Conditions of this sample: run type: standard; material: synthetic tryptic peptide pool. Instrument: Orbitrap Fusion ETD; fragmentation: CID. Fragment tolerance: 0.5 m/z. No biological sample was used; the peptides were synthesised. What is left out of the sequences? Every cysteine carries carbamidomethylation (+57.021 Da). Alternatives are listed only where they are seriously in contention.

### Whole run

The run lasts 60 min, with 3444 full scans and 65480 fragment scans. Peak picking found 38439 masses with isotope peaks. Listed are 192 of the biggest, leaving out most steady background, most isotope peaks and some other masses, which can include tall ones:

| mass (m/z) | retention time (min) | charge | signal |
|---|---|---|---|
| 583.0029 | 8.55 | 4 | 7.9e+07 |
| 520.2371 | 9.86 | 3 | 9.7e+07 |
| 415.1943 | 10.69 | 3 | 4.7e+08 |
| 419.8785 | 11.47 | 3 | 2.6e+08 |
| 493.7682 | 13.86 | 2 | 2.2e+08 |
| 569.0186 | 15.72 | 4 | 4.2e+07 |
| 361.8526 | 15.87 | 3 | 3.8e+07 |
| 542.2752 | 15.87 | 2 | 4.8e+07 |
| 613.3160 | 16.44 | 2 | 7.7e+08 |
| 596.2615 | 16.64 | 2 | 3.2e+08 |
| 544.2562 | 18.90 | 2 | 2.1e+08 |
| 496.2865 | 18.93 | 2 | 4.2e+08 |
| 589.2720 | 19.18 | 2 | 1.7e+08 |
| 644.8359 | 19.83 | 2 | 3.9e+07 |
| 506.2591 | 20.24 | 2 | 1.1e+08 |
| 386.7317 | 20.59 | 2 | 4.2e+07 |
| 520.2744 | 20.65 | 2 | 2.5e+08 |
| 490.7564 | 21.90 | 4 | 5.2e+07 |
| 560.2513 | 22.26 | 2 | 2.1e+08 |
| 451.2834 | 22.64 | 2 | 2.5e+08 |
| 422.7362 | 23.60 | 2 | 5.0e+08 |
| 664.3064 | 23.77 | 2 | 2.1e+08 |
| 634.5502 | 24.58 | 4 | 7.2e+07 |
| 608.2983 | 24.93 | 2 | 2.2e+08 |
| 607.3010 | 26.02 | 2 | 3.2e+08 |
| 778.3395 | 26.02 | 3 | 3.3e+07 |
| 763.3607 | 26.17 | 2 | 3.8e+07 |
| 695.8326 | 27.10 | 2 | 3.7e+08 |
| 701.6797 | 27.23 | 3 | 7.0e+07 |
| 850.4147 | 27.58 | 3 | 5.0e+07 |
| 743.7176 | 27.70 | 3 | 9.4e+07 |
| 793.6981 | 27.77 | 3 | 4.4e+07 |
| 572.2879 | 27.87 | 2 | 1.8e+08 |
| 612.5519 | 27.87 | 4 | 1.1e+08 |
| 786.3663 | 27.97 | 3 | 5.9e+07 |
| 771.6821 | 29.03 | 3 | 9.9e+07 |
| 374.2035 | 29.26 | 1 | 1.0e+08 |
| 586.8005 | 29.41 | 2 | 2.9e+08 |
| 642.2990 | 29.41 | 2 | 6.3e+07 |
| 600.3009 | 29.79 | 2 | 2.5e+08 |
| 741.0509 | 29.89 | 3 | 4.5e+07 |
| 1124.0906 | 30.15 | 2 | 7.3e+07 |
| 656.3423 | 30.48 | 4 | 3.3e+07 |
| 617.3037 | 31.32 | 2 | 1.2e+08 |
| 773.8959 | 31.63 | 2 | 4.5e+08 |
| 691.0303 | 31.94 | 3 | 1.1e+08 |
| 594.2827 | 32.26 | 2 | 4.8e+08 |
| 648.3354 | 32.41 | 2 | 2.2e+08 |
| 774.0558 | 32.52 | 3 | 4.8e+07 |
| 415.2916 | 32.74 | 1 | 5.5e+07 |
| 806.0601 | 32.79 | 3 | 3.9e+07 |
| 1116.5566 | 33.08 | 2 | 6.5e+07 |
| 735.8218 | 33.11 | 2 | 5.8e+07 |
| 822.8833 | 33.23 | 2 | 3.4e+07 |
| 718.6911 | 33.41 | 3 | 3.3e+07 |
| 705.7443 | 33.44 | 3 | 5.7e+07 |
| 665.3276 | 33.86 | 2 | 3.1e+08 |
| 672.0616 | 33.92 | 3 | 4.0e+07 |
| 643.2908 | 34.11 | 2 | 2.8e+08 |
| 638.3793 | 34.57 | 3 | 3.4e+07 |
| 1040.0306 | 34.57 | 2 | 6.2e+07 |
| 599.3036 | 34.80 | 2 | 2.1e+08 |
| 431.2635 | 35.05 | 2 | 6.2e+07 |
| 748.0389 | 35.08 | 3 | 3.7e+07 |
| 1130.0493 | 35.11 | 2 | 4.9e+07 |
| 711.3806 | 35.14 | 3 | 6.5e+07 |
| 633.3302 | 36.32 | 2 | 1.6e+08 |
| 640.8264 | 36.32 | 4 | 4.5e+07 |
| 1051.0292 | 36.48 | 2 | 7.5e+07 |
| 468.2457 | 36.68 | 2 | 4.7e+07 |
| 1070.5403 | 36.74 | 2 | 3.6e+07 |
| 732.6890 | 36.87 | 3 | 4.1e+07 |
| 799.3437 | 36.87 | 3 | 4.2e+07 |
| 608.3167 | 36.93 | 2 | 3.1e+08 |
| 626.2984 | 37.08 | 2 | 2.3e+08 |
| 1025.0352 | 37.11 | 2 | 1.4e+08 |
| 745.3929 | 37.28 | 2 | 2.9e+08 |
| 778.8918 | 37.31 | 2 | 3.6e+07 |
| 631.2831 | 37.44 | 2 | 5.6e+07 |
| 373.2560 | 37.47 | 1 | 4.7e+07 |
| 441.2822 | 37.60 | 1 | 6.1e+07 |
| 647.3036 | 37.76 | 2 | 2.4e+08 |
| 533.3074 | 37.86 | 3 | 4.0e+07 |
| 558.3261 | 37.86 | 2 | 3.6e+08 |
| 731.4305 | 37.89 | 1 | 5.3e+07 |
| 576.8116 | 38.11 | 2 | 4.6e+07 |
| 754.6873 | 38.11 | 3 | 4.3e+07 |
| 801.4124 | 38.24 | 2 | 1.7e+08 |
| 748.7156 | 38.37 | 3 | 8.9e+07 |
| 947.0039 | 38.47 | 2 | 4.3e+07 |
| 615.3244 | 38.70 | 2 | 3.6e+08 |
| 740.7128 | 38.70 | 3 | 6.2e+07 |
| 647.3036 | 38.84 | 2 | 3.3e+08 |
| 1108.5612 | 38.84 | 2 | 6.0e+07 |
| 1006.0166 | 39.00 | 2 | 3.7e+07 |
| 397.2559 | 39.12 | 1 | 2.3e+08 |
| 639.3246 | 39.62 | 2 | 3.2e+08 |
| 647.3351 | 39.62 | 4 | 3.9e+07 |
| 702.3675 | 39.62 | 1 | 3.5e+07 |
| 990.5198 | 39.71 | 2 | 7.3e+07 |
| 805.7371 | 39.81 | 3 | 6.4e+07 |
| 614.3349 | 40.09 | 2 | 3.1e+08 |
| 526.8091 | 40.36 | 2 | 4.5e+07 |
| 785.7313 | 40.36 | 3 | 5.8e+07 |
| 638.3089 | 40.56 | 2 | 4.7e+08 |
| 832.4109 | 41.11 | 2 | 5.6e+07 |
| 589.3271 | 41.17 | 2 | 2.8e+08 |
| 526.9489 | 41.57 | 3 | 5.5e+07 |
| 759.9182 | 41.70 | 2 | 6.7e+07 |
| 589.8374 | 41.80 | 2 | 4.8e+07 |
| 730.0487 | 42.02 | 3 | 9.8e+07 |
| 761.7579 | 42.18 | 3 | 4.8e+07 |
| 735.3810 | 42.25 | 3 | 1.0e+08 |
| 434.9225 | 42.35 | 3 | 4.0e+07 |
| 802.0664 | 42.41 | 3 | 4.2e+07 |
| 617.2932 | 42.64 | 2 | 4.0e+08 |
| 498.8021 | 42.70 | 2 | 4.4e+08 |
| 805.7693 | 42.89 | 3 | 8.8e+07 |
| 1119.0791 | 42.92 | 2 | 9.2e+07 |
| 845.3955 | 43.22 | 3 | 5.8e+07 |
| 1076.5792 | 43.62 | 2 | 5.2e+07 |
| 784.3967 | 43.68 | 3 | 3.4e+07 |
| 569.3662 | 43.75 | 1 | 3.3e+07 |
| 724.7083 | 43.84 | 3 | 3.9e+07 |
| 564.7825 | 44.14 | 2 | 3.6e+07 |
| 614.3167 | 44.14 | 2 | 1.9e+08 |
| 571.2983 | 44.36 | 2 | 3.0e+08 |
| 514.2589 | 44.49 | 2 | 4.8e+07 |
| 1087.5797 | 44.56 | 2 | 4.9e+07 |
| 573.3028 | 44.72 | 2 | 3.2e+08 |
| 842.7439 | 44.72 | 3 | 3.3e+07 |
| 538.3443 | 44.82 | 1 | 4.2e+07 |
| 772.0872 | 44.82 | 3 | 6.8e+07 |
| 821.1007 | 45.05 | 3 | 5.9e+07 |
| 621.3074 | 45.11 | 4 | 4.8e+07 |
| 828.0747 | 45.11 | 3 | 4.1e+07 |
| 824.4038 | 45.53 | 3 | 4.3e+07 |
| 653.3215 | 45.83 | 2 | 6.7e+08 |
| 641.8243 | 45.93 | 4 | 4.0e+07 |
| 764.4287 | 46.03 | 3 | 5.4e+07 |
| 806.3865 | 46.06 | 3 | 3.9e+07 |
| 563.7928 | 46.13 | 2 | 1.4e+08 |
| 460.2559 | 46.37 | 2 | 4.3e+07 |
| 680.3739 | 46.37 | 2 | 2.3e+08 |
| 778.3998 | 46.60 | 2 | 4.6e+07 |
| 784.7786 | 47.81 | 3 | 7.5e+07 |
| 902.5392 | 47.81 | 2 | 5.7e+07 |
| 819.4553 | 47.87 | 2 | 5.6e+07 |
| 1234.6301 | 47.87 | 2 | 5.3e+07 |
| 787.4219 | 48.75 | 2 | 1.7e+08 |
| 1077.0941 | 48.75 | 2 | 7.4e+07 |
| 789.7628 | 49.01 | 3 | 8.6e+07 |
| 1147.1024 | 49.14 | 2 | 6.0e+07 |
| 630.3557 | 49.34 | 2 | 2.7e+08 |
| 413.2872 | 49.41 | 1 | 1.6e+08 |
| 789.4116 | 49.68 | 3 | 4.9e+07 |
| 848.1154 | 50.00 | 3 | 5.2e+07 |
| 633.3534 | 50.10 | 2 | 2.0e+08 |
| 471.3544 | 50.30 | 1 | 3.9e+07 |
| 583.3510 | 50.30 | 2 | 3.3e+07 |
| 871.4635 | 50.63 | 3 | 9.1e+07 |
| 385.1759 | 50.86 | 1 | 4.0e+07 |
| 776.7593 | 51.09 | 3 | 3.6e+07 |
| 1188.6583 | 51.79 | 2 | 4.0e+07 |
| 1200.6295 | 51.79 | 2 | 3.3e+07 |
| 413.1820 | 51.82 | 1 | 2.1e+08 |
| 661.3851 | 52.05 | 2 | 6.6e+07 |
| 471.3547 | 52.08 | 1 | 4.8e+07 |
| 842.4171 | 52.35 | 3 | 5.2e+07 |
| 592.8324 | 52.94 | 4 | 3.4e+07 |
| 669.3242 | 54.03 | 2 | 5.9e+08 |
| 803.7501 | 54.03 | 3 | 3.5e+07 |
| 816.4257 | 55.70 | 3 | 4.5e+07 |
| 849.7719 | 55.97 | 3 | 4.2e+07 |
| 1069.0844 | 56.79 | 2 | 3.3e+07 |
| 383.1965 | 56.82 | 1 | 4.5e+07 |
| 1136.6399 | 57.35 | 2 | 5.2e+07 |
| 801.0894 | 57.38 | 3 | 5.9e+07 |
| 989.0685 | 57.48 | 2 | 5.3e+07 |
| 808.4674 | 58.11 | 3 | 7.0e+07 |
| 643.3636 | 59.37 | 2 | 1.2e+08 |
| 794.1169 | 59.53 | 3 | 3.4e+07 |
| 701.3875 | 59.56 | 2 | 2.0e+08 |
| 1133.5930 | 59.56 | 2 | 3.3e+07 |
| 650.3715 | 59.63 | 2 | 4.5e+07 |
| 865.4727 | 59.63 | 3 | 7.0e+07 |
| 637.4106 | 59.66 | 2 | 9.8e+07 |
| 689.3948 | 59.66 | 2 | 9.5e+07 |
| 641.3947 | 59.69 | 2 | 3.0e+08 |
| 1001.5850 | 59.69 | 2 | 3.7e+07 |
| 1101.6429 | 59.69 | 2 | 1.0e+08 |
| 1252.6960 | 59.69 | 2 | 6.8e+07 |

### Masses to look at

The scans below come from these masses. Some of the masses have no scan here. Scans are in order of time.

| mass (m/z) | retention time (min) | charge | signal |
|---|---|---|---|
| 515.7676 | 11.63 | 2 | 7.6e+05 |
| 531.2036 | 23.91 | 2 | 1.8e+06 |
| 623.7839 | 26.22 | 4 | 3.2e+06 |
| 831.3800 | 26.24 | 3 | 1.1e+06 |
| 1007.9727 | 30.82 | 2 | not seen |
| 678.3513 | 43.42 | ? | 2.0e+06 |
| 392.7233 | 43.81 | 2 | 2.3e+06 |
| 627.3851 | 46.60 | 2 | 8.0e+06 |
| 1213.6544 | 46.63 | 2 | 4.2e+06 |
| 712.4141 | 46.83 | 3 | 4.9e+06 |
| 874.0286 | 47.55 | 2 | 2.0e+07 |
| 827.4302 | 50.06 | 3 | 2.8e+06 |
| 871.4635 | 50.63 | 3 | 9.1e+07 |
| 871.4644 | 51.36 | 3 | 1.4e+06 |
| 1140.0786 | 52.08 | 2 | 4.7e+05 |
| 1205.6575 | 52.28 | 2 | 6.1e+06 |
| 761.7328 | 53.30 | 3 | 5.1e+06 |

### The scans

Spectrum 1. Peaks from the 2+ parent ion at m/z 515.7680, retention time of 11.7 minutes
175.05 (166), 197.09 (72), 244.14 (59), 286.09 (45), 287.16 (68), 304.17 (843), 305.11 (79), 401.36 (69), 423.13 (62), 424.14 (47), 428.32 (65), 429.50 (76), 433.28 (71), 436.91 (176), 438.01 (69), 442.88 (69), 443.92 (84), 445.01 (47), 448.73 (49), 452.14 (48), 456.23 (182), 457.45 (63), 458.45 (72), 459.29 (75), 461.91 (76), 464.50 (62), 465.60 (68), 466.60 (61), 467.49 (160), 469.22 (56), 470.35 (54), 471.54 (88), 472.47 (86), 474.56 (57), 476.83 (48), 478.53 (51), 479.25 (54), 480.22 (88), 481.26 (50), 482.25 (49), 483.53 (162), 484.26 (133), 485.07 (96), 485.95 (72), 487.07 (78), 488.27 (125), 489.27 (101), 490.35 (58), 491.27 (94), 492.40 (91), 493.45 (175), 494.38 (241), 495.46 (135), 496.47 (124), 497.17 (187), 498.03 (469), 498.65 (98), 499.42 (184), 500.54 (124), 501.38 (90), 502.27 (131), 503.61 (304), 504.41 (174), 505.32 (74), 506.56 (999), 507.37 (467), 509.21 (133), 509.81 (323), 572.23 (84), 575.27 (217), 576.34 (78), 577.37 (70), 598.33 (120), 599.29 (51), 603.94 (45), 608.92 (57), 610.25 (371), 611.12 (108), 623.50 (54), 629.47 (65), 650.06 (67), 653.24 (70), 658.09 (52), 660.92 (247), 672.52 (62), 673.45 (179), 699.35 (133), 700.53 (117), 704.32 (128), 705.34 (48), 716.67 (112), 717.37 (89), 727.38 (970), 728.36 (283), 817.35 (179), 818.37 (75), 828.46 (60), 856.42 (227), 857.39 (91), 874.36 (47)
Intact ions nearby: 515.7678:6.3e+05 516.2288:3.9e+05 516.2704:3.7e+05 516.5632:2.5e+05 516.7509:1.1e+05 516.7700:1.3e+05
Peptide: GRLEAAEER 0.99
Ion assignments: 175.05 y1, 197.09 b2-NH3, 287.16 y2-NH3, 304.17 y2, 433.28 y3, 456.23 b4, 506.56 precursor-H2O++, 509.21 b5-H2O, 575.27 y5, 576.34 y5 13C, 598.33 b6, 599.29 b6 13C, 704.32 y6, 705.34 y6 13C, 727.38 b7, 728.36 b7 13C, 817.35 y7, 818.37 y7 13C, 828.46 a8, 856.42 b8, 857.39 b8 13C

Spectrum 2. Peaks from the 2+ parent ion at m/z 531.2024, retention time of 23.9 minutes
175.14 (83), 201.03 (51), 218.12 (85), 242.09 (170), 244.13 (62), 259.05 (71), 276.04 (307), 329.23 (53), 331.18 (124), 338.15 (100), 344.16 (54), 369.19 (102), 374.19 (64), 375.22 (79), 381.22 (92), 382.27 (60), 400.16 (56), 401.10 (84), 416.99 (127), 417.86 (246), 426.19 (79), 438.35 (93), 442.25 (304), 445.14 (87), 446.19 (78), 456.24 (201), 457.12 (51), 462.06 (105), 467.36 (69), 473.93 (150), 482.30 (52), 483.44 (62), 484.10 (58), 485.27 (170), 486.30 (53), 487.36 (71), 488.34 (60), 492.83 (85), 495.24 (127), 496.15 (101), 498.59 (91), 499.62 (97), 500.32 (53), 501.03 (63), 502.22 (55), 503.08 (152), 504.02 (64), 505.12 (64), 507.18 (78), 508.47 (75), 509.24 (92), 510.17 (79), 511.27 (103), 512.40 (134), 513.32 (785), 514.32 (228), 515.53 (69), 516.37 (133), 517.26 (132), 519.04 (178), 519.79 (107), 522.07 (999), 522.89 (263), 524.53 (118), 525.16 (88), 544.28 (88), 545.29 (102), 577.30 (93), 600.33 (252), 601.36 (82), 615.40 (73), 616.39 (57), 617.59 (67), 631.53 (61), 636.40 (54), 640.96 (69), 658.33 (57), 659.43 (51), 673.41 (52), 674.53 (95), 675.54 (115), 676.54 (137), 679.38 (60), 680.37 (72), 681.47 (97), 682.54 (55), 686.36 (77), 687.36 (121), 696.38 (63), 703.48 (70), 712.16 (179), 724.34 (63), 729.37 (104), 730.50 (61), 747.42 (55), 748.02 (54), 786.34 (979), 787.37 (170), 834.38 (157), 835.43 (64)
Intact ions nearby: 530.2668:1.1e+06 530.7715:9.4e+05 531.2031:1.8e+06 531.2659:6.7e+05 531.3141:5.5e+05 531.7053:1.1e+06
Peptide: DCGEDFYR 0.99
Ion assignments: 175.14 y1, 276.04 b2, 338.15 y2, 462.06 b4, 473.93 y7++, 485.27 y3, 486.30 y3 13C, 522.07 precursor-H2O++, 577.30 b5, 600.33 y4, 601.36 y4 13C, 724.34 b6, 729.37 y5, 730.50 y5 13C, 786.34 y6, 787.37 y6 13C

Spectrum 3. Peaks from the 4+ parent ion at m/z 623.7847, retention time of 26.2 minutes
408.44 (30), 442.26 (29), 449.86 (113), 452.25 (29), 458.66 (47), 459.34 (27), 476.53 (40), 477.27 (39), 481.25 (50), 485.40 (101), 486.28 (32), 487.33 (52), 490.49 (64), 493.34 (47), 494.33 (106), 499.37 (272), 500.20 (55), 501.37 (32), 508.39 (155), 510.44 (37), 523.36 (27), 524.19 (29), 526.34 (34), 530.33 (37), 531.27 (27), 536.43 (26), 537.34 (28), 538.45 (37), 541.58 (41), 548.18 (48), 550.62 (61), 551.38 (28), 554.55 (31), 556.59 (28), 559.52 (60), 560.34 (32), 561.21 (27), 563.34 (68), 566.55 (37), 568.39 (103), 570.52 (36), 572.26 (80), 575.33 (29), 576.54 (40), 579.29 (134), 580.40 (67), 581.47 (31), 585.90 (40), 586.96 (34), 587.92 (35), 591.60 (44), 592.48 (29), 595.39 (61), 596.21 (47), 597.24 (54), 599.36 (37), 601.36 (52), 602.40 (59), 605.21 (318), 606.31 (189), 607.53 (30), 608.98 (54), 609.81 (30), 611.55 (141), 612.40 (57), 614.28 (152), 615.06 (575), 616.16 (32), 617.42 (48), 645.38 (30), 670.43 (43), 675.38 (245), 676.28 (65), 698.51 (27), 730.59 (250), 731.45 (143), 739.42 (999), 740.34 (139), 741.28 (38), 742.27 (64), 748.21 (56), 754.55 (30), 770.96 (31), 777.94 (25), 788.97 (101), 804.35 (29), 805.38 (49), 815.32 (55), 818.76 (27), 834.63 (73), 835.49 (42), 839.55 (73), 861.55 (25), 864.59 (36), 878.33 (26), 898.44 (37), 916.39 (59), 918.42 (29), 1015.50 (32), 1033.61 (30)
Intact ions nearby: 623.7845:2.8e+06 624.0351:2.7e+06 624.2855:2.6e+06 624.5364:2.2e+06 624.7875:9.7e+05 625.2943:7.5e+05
Peptide: YSIHEGQTVQVDDHYCGDQLK 0.99
Ion assignments: 485.40 y4-H2O, 508.39 b9++, 568.39 y9++, 572.26 b10++, 675.38 y11++, 739.42 y12++, 788.97 y13++, 815.32 b7, 916.39 b8, 1015.50 b9

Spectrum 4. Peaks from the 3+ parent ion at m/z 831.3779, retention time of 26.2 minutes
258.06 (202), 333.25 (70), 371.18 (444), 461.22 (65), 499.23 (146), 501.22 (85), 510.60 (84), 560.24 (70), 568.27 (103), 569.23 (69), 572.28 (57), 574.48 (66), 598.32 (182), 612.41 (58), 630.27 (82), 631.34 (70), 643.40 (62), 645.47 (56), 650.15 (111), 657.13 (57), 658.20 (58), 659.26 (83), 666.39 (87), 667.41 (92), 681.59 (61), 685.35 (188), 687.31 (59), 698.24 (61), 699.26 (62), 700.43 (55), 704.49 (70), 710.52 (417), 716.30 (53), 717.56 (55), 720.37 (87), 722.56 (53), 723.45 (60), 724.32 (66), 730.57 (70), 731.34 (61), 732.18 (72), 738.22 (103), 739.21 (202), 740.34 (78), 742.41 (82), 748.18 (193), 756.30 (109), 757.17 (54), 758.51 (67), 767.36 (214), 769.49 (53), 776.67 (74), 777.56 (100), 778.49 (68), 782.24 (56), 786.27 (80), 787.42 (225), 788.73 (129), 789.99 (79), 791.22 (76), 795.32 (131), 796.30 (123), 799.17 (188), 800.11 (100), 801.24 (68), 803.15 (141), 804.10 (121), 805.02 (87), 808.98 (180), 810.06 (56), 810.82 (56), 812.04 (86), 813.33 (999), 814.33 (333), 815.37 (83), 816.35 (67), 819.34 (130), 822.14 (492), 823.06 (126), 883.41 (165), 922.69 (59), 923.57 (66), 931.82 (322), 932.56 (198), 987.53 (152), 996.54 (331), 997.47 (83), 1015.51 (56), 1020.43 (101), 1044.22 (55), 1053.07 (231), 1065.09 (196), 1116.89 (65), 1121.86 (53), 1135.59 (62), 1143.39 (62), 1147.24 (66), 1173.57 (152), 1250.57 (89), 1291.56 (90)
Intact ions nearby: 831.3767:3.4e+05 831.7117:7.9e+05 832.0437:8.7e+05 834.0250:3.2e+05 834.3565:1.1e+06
Same neutral mass as scan 3, at another charge and at about the same time. The peaks in common include that scan's b9, b10++, y9++ and y13++.
Peptide: YSIHEGQTVQVDDHYCGDQLK 0.99
Ion assignments: 371.18 y3-NH3, 501.22 b4, 568.27 y9++, 572.28 b10++, 630.27 b5, 666.39 y11-H2O++, 687.31 b6, 710.52 y18+++, 720.37 y6, 739.21 y12++ or b19-H2O+++, 748.18 y19+++, 787.42 a7, 788.73 y13++, 883.41 y7, 931.82 y16++, 996.54 y17++, 1015.51 b9, 1020.43 y8, 1053.07 b18++, 1065.09 y18++, 1135.59 y9, 1173.57 b20++, 1250.57 y10

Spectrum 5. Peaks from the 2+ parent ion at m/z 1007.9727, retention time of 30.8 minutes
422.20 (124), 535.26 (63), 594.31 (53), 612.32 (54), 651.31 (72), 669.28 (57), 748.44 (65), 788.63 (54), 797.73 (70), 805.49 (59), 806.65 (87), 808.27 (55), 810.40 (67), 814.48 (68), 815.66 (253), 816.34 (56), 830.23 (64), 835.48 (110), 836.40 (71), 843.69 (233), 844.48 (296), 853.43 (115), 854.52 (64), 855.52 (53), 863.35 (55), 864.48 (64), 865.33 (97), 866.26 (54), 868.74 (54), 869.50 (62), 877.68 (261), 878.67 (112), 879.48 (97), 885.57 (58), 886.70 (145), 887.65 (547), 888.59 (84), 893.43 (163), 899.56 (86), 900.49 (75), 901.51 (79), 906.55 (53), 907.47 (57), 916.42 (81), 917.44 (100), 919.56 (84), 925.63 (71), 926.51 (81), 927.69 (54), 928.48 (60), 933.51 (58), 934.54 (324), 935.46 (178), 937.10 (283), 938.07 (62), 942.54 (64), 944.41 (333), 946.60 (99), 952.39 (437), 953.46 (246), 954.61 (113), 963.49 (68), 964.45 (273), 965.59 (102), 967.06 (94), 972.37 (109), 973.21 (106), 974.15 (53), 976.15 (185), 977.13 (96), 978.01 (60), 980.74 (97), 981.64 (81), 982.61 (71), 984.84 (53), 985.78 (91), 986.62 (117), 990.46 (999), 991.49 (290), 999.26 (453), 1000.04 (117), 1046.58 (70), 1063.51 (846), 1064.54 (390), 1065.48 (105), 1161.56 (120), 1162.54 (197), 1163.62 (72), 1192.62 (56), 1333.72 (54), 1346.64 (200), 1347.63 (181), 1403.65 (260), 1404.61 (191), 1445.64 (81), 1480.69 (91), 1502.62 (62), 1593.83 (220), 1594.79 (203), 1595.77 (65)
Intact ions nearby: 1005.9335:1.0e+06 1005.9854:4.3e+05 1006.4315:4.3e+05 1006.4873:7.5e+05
Peptide: AAVSGPEGPGEPRQFICNE 0.99
Ion assignments: 422.20 y3, 535.26 y4, 594.31 b7-H2O, 612.32 b7, 651.31 b8-H2O, 669.28 b8, 748.44 b9-H2O, 805.49 b10-H2O, 810.40 y6, 815.66 y14++, 887.65 y16++, 934.54 b18++, 937.10 y17++, 952.39 b11, 953.46 b11 13C, 972.37 y18++, 999.26 precursor-H2O++, 1046.58 y8-NH3, 1063.51 y8, 1064.54 y8 13C, 1192.62 y9, 1333.72 b14, 1346.64 y11, 1347.63 y11 13C, 1403.65 y12, 1404.61 y12 13C, 1480.69 b15, 1593.83 b16, 1594.79 b16 13C

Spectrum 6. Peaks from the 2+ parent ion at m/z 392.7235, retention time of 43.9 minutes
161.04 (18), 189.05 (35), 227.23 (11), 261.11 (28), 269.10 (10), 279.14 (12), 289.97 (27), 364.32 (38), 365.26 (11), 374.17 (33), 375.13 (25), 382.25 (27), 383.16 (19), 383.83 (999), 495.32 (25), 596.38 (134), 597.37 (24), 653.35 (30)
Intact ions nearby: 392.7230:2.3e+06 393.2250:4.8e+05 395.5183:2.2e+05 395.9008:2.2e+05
Peptide: GMTLLHL 0.99
Ion assignments: 161.04 a2, 189.05 b2, 269.10 y2, 382.25 y3, 383.83 precursor-H2O++, 495.32 y4, 596.38 y5, 597.37 y5 13C, 653.35 b6

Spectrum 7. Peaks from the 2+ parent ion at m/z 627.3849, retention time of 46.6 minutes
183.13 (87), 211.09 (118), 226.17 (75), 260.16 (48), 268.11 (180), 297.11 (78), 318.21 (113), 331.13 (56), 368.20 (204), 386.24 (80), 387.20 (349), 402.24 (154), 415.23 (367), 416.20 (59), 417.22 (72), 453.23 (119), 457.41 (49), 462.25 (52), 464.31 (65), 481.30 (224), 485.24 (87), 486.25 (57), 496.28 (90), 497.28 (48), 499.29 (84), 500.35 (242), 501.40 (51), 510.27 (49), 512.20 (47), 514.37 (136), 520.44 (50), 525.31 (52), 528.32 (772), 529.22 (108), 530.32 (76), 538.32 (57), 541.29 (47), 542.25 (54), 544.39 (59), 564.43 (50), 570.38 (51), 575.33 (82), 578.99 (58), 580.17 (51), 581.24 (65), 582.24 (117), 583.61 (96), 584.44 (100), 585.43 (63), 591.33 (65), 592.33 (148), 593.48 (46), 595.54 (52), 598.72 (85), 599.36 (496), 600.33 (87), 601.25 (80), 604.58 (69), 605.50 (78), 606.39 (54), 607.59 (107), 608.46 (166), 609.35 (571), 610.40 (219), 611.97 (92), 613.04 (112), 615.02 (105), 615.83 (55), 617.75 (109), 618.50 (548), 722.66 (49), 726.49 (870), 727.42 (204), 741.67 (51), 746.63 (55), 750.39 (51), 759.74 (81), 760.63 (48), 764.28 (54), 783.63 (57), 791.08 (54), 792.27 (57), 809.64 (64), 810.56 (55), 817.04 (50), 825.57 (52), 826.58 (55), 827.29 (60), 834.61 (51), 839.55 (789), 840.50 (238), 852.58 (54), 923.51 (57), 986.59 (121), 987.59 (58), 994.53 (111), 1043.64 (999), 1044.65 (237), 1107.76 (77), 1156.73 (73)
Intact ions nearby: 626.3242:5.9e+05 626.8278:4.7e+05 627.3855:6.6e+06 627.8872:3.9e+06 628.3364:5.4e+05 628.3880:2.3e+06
Peptide: PLGFLVPQAALK 0.99
Ion assignments: 183.13 a2, 211.09 b2, 260.16 y2, 268.11 b3, 331.13 y3, 387.20 a4, 402.24 y4, 415.23 b4, 416.20 b4 13C, 500.35 a5, 510.27 b5-H2O, 528.32 b5, 529.22 b5 13C, 530.32 y5, 609.35 b6-H2O, 618.50 precursor-H2O++, 726.49 y7, 727.42 y7 13C, 839.55 y8, 840.50 y8 13C, 852.58 b8, 923.51 b9, 986.59 y9, 987.59 y9 13C, 994.53 b10, 1043.64 y10, 1044.65 y10 13C, 1107.76 b11, 1156.73 y11

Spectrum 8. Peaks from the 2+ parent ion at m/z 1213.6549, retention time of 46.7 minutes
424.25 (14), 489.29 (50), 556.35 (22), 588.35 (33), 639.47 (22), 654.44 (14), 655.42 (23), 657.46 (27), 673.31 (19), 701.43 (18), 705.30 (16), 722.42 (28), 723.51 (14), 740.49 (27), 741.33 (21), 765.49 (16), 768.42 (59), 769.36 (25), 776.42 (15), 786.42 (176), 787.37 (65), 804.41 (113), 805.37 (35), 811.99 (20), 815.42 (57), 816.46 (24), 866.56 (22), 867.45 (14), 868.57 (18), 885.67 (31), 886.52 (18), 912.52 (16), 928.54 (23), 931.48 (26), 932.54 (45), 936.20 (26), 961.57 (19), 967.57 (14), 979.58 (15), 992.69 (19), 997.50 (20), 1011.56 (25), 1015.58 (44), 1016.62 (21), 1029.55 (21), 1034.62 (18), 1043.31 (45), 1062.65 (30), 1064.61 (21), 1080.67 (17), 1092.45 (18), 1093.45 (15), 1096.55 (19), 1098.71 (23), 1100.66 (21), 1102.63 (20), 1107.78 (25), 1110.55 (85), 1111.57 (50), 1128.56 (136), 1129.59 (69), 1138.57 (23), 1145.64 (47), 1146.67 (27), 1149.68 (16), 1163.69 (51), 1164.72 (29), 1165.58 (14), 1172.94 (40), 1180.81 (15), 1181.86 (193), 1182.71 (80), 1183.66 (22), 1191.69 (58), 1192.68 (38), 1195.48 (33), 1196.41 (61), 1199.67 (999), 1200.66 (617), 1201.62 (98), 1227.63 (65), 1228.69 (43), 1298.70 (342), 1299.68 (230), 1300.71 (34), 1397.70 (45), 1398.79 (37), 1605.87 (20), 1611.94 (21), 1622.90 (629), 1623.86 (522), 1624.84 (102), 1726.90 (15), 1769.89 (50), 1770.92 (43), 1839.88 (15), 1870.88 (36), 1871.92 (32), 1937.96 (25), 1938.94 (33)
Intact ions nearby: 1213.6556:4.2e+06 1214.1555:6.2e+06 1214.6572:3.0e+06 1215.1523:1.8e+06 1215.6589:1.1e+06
Peptide: VLETLTM[Oxidation]PQVVPSSLNLVENAR 0.99
Ion assignments: 489.29 y4, 556.35 b5, 588.35 y5, 639.47 b6-H2O, 657.46 b6, 701.43 y6, 786.42 b7-H2O, 804.41 b7, 805.37 b7 13C, 815.42 y7, 816.46 y7 13C, 928.54 y8, 997.50 y9-H2O, 1011.56 b9-H2O, 1015.58 y9, 1016.62 y9 13C, 1029.55 b9, 1100.66 a10, 1110.55 b10-H2O, 1128.56 b10, 1129.59 b10 13C, 1199.67 y11, 1200.66 y11 13C, 1227.63 b11, 1228.69 b11 13C, 1298.70 y12, 1299.68 y12 13C, 1397.70 y13, 1398.79 y13 13C, 1611.94 b15, 1622.90 y15, 1623.86 y15 13C, 1769.89 y16, 1770.92 y16 13C, 1870.88 y17, 1871.92 y17 13C, 1937.96 b18, 1938.94 b18 13C

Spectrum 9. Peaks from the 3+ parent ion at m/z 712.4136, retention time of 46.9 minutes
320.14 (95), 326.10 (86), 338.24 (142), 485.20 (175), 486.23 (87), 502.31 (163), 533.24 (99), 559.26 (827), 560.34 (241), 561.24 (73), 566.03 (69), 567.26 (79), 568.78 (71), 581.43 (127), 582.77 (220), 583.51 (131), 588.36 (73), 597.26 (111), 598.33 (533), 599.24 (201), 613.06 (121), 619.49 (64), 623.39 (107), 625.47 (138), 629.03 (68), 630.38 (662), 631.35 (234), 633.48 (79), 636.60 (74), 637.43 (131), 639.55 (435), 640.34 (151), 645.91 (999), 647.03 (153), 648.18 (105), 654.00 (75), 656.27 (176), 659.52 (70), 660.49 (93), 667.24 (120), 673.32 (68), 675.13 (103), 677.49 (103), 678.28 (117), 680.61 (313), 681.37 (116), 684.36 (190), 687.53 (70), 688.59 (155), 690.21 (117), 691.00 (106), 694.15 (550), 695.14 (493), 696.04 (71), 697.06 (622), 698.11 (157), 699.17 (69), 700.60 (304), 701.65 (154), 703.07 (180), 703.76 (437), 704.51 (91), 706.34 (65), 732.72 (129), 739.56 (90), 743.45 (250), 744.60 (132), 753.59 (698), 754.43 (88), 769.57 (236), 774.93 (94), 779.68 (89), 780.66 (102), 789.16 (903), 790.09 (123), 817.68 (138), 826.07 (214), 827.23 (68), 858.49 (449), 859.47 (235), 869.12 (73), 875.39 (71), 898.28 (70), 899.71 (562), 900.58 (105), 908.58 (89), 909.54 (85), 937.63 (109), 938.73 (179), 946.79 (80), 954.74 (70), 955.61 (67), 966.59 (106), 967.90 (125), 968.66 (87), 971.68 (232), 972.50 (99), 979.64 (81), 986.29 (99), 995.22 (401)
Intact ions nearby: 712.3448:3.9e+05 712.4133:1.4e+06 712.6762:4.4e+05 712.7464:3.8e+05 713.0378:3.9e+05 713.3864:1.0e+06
Peptide: SLHFLPKLEVLDLAGNQLK 0.99
Ion assignments: 320.14 b3-H2O, 338.24 b3, 502.31 y4, 533.24 b9++, 559.26 y5, 560.34 y5 13C, 598.33 b5, 599.24 b5 13C, 630.38 y6, 631.35 y6 13C, 639.55 b11++, 645.91 y17+++, 697.06 b12++, 743.45 y7, 744.60 y7 13C, 753.59 b13++, 769.57 y14++, 789.16 b14++, 826.07 y15++, 858.49 y8, 859.47 y8 13C, 899.71 y16++, 908.58 a8, 938.73 b17++, 995.22 b18++

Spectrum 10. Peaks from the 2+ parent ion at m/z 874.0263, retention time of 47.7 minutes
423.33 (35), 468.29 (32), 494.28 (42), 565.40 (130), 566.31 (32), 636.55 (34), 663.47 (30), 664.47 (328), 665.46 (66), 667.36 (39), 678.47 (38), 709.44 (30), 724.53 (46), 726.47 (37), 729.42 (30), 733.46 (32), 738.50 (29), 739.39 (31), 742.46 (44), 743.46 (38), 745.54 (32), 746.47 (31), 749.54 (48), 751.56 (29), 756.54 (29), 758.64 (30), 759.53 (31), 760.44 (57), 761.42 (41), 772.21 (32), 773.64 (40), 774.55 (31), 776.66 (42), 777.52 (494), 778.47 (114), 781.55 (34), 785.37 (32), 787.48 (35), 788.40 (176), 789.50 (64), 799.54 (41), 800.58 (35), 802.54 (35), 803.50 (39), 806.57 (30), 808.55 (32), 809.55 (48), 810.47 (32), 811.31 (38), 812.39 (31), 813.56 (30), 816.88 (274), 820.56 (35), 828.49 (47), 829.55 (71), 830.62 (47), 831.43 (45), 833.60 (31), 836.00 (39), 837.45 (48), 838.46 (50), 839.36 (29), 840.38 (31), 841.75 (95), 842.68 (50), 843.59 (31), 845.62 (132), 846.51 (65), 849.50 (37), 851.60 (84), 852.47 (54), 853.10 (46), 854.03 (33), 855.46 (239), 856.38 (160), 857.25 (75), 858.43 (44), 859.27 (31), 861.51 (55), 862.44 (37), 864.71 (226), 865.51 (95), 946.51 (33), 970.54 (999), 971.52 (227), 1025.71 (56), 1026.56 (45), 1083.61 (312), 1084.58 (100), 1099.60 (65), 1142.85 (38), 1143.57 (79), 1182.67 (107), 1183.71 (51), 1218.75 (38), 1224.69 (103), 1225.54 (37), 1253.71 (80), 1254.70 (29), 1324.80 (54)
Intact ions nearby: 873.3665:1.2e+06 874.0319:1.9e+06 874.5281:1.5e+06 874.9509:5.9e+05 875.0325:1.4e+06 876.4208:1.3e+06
Peptide: PVLIAAVIPGSQAAAAGLK 0.90
Ion assignments: 423.33 b4, 494.28 b5, 565.40 b6, 566.31 b6 13C, 664.47 b7, 665.46 b7 13C, 729.42 y8, 749.54 a8, 759.53 b8-H2O, 777.52 b8, 778.47 b8 13C, 855.46 y10-H2O, 856.38 y10-H2O 13C, 970.54 y11, 971.52 y11 13C, 1083.61 y12, 1084.58 y12 13C, 1182.67 y13, 1183.71 y13 13C, 1253.71 y14, 1254.70 y14 13C, 1324.80 y15

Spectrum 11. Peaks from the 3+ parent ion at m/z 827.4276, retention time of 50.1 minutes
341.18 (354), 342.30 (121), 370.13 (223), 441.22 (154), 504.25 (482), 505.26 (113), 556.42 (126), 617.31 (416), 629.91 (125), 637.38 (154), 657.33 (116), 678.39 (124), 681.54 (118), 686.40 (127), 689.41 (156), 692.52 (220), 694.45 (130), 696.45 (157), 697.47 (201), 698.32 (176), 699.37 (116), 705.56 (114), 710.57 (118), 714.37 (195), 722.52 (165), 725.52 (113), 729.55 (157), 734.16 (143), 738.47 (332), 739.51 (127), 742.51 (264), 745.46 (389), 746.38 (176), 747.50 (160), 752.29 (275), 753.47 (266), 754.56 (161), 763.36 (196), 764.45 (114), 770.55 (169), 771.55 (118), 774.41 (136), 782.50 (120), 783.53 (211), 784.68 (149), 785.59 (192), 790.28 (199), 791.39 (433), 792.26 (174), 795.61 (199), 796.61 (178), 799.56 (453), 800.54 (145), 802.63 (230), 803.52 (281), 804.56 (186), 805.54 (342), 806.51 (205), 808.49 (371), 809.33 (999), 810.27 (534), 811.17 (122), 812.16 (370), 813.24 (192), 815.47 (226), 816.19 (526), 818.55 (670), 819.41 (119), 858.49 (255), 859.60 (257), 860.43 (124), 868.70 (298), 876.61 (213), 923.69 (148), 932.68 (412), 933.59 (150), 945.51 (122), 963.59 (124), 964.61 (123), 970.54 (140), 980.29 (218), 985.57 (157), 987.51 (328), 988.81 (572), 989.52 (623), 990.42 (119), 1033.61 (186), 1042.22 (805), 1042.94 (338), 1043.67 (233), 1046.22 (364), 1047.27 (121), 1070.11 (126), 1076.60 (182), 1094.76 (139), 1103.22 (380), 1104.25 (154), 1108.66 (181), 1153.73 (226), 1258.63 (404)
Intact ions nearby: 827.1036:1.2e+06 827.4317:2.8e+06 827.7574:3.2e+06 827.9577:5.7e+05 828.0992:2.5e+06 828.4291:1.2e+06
Peptide: HNLNNVIASLGCTVELQINNTR 0.99
Ion assignments: 504.25 y4, 505.26 y4 13C, 617.31 y5, 738.47 b14-H2O++, 745.46 y6, 746.38 y6 13C, 805.54 b7, 806.51 b7 13C, 812.16 b15++, 858.49 y7, 868.70 b16++, 932.68 b17++, 945.51 b9-H2O, 963.59 b9, 987.51 y8, 988.81 b18++, 1046.22 b19++, 1076.60 b10, 1103.22 b20++, 1153.73 b21++

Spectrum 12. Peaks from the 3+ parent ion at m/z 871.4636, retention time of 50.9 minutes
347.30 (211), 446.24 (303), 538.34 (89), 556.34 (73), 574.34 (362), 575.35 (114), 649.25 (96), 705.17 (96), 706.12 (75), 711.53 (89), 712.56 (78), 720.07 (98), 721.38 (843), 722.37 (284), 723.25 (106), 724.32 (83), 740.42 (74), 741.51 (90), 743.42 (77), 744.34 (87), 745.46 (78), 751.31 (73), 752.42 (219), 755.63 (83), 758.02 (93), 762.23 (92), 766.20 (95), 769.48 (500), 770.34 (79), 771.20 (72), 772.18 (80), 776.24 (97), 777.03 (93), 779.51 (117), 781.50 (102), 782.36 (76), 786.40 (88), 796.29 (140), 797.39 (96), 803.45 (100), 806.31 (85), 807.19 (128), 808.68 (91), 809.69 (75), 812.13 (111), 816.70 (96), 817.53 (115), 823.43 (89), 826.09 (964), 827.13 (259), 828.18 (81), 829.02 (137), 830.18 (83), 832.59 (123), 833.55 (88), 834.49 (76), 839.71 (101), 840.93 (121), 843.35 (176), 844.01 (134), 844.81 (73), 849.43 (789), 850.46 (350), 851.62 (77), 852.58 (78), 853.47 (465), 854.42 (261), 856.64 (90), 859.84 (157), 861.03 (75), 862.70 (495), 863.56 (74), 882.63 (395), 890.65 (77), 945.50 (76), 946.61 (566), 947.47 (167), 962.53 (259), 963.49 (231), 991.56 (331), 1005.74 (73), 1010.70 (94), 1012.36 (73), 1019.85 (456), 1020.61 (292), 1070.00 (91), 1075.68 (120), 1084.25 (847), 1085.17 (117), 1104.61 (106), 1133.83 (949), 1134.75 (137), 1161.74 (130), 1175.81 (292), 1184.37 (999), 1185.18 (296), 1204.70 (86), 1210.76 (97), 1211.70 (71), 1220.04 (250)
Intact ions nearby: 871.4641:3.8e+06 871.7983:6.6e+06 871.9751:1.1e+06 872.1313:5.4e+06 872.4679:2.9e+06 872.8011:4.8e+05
Peptide: VYALQPLDHEELELLQFQVTAR 0.99
Ion assignments: 347.30 y3, 446.24 y4, 538.34 y9++, 556.34 y5-H2O, 574.34 y5, 721.38 y6, 722.37 y6 13C, 769.48 b13++, 826.09 b14++, 849.43 y7, 850.46 y7 13C, 882.63 b15++, 945.50 y8-NH3, 946.61 b16++, 962.53 y8, 1019.85 y17++ or b17++, 1075.68 y9, 1084.25 b18++, 1133.83 b19++, 1184.37 b20++, 1204.70 y10, 1210.76 b21-H2O++

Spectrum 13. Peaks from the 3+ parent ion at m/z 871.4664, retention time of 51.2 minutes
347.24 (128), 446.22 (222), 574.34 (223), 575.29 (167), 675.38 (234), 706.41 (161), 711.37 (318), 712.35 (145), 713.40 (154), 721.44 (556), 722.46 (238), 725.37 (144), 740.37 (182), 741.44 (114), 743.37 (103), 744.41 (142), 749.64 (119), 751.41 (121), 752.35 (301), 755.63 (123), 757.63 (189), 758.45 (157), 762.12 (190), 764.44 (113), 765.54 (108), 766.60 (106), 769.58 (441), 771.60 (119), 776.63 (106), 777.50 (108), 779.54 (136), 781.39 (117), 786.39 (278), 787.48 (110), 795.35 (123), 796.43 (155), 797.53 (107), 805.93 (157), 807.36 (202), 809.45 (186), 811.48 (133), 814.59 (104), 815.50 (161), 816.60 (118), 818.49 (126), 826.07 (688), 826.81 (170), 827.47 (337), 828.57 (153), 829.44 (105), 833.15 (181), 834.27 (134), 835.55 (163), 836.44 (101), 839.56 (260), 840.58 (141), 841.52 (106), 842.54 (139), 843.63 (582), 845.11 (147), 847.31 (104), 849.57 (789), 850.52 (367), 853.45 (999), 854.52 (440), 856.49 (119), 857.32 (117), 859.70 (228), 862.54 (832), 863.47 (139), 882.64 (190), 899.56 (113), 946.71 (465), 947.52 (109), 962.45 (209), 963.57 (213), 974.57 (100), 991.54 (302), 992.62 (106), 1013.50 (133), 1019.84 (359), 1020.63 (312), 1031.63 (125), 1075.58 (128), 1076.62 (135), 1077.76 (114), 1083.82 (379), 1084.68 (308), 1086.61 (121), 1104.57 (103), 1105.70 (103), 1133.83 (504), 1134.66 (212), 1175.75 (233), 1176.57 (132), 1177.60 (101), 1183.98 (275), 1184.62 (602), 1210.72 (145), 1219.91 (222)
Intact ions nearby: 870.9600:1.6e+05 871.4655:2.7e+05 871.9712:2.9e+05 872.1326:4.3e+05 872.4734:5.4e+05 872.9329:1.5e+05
The same precursor as scan 12 and at about the same time. The peaks in common include that scan's b19++, y3, y4, y5, y6, y7, y8 and y9.
Peptide: VYALQPLDHEELELLQFQVTAR 0.99
Ion assignments: 347.24 y3, 446.22 y4, 574.34 y5, 721.44 y6, 722.46 y6 13C, 769.58 b13++, 826.07 b14++, 849.57 y7, 850.52 y7 13C, 882.64 b15++, 946.71 b16++, 962.45 y8, 1019.84 y17++ or b17++, 1075.58 y9, 1083.82 y18++, 1133.83 b19++, 1219.91 b21++

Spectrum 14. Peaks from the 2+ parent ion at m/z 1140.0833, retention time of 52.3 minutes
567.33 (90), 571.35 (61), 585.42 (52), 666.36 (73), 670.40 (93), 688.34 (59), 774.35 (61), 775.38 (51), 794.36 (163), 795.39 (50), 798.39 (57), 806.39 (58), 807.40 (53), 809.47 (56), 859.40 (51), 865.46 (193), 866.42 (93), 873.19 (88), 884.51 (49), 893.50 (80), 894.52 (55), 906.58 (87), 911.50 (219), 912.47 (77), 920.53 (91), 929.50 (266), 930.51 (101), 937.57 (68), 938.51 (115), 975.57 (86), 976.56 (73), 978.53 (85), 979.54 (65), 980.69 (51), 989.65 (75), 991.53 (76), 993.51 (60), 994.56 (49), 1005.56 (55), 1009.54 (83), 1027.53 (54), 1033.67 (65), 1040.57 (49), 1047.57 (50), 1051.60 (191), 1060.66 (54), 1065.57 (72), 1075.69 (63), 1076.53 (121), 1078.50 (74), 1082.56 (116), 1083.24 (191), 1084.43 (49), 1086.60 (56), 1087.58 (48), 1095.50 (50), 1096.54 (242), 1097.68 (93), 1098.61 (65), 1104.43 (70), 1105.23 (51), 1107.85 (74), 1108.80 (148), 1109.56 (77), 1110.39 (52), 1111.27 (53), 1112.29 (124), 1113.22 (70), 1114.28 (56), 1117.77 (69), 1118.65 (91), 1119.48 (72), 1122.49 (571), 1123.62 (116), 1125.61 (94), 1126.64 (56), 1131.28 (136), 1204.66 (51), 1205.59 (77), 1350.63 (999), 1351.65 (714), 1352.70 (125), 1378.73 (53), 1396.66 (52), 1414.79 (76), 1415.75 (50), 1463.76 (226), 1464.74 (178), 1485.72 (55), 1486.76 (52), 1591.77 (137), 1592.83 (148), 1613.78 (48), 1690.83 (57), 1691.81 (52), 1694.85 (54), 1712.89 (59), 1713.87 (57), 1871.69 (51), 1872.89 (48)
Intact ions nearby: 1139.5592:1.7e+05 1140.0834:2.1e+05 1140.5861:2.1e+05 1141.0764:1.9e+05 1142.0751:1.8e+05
Peptide: SLTSAEVQLPQFLAQVDNYR 0.99
Ion assignments: 567.33 y4, 571.35 b6-H2O, 666.36 y5, 670.40 b7-H2O, 688.34 b7, 794.36 y6, 795.39 y6 13C, 798.39 b8-H2O, 865.46 y7, 866.42 y7 13C, 911.50 b9-H2O, 929.50 b9, 930.51 b9 13C, 978.53 y8, 979.54 y8 13C, 989.65 y17++, 1009.54 b10-NH3, 1096.54 y19++, 1125.61 y9, 1131.28 precursor-H2O++, 1350.63 y11, 1351.65 y11 13C, 1396.66 b13-H2O, 1414.79 b13, 1415.75 b13 13C, 1463.76 y12, 1464.74 y12 13C, 1485.72 b14, 1486.76 b14 13C, 1591.77 y13, 1592.83 y13 13C, 1613.78 b15, 1690.83 y14, 1691.81 y14 13C, 1694.85 b16-H2O, 1712.89 b16, 1713.87 b16 13C

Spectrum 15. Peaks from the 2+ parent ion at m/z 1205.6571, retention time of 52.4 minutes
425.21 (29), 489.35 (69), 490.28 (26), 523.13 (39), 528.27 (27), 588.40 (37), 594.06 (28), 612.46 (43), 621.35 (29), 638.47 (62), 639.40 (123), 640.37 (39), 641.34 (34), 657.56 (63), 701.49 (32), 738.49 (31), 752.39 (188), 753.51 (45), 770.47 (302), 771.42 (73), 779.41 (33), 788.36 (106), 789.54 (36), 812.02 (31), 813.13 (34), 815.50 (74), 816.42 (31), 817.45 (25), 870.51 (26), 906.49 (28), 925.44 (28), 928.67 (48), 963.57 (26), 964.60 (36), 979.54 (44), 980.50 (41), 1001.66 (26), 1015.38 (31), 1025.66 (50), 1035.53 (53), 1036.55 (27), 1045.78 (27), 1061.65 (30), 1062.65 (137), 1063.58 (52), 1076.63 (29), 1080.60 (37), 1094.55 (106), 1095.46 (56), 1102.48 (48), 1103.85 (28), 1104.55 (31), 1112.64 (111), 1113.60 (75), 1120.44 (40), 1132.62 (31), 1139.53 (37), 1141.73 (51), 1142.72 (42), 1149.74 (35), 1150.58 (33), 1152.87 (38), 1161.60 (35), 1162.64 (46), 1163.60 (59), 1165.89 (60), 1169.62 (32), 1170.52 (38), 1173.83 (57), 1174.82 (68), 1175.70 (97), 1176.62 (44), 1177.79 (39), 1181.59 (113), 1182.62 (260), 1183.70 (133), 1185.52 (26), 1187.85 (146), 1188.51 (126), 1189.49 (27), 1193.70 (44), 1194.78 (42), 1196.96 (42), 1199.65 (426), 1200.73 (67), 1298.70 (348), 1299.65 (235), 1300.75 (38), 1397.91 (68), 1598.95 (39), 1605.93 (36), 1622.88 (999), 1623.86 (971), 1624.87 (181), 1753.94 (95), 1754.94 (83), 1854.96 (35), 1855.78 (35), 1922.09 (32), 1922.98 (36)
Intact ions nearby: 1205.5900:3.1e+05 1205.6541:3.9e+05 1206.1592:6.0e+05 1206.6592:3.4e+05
Compared with scan 8, this peptide measures about 16.00 Da lighter. Shared peaks include that scan's y5, y6, y7, y8, y11, y12, y13 and y15. Shifted by that mass: that scan's b7 to 788.36, b10 to 1112.64, b18 to 1922.09, y16 to 1753.94, y17 to 1854.96.
Peptide: VLETLTMPQVVPSSLNLVENAR 0.99
Ion assignments: 425.21 b4-H2O, 489.35 y4, 490.28 y4 13C, 528.27 a5, 588.40 y5, 639.40 b6-H2O, 701.49 y6, 770.47 b7-H2O, 788.36 b7, 789.54 b7 13C, 812.02 y15++, 815.50 y7, 816.42 y7 13C, 928.67 y8, 1094.55 b10-H2O, 1095.46 b10-H2O 13C, 1102.48 y10, 1112.64 b10, 1113.60 b10 13C, 1181.59 y11-H2O, 1182.62 y11-NH3, 1183.70 y11-NH3 13C, 1193.70 b11-H2O, 1199.65 y11, 1200.73 y11 13C, 1298.70 y12, 1299.65 y12 13C, 1397.91 y13, 1605.93 y15-NH3, 1622.88 y15, 1623.86 y15 13C, 1753.94 y16, 1754.94 y16 13C, 1854.96 y17, 1855.78 y17 13C, 1922.09 b18, 1922.98 b18 13C

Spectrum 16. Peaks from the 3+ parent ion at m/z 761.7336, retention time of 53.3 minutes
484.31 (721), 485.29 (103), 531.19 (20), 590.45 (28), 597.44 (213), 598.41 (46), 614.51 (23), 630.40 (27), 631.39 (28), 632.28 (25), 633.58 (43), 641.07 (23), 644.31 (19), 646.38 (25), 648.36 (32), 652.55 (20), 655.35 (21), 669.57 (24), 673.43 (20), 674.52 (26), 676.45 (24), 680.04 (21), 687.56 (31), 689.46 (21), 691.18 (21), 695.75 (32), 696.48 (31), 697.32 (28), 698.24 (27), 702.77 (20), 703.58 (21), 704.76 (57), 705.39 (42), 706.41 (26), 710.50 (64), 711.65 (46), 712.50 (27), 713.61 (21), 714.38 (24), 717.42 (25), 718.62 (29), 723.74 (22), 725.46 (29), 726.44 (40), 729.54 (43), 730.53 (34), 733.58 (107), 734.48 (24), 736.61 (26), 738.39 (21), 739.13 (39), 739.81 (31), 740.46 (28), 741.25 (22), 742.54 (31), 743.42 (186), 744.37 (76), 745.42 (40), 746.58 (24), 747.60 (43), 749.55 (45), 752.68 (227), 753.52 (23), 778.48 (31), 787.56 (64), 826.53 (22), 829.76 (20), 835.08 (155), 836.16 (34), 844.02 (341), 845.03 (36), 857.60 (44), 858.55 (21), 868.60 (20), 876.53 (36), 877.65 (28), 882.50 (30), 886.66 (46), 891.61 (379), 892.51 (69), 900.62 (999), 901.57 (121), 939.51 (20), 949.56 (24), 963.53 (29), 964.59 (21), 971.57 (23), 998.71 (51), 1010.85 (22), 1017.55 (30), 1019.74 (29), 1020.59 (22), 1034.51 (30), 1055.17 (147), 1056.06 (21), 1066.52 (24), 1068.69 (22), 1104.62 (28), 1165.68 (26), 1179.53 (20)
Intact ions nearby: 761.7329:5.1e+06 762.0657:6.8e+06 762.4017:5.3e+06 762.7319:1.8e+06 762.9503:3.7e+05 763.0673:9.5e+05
Peptide: HLSQSPDTEALSCFLIPVLR 0.90
Ion assignments: 484.31 y4, 485.29 y4 13C, 597.44 y5, 598.41 y5 13C, 710.50 y6, 835.08 b15-H2O++, 844.02 b15++, 891.61 b16-H2O++, 900.62 b16++, 1055.17 b19++, 1066.52 b10, 1104.62 y9, 1179.53 b11

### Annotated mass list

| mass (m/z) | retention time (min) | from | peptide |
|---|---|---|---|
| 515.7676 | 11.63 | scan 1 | GRLEAAEER |
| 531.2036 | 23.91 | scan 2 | DCGEDFYR |
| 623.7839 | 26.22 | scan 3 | YSIHEGQTVQVDDHYCGDQLK |
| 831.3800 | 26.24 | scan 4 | YSIHEGQTVQVDDHYCGDQLK |
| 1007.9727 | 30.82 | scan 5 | AAVSGPEGPGEPRQFICNE |
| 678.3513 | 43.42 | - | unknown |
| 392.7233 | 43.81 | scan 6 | GMTLLHL |
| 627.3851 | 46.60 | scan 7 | PLGFLVPQAALK |
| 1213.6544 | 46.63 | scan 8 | VLETLTM[Oxidation]PQVVPSSLNLVENAR |
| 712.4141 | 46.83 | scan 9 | SLHFLPKLEVLDLAGNQLK |
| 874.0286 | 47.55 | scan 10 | PVLIAAVIPGSQAAAAGLK |
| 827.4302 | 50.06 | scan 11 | HNLNNVIASLGCTVELQINNTR |
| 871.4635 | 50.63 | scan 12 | VYALQPLDHEELELLQFQVTAR |
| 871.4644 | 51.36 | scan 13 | VYALQPLDHEELELLQFQVTAR |
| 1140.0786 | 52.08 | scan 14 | SLTSAEVQLPQFLAQVDNYR |
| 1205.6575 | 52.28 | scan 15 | VLETLTMPQVVPSSLNLVENAR |
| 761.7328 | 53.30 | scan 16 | HLSQSPDTEALSCFLIPVLR |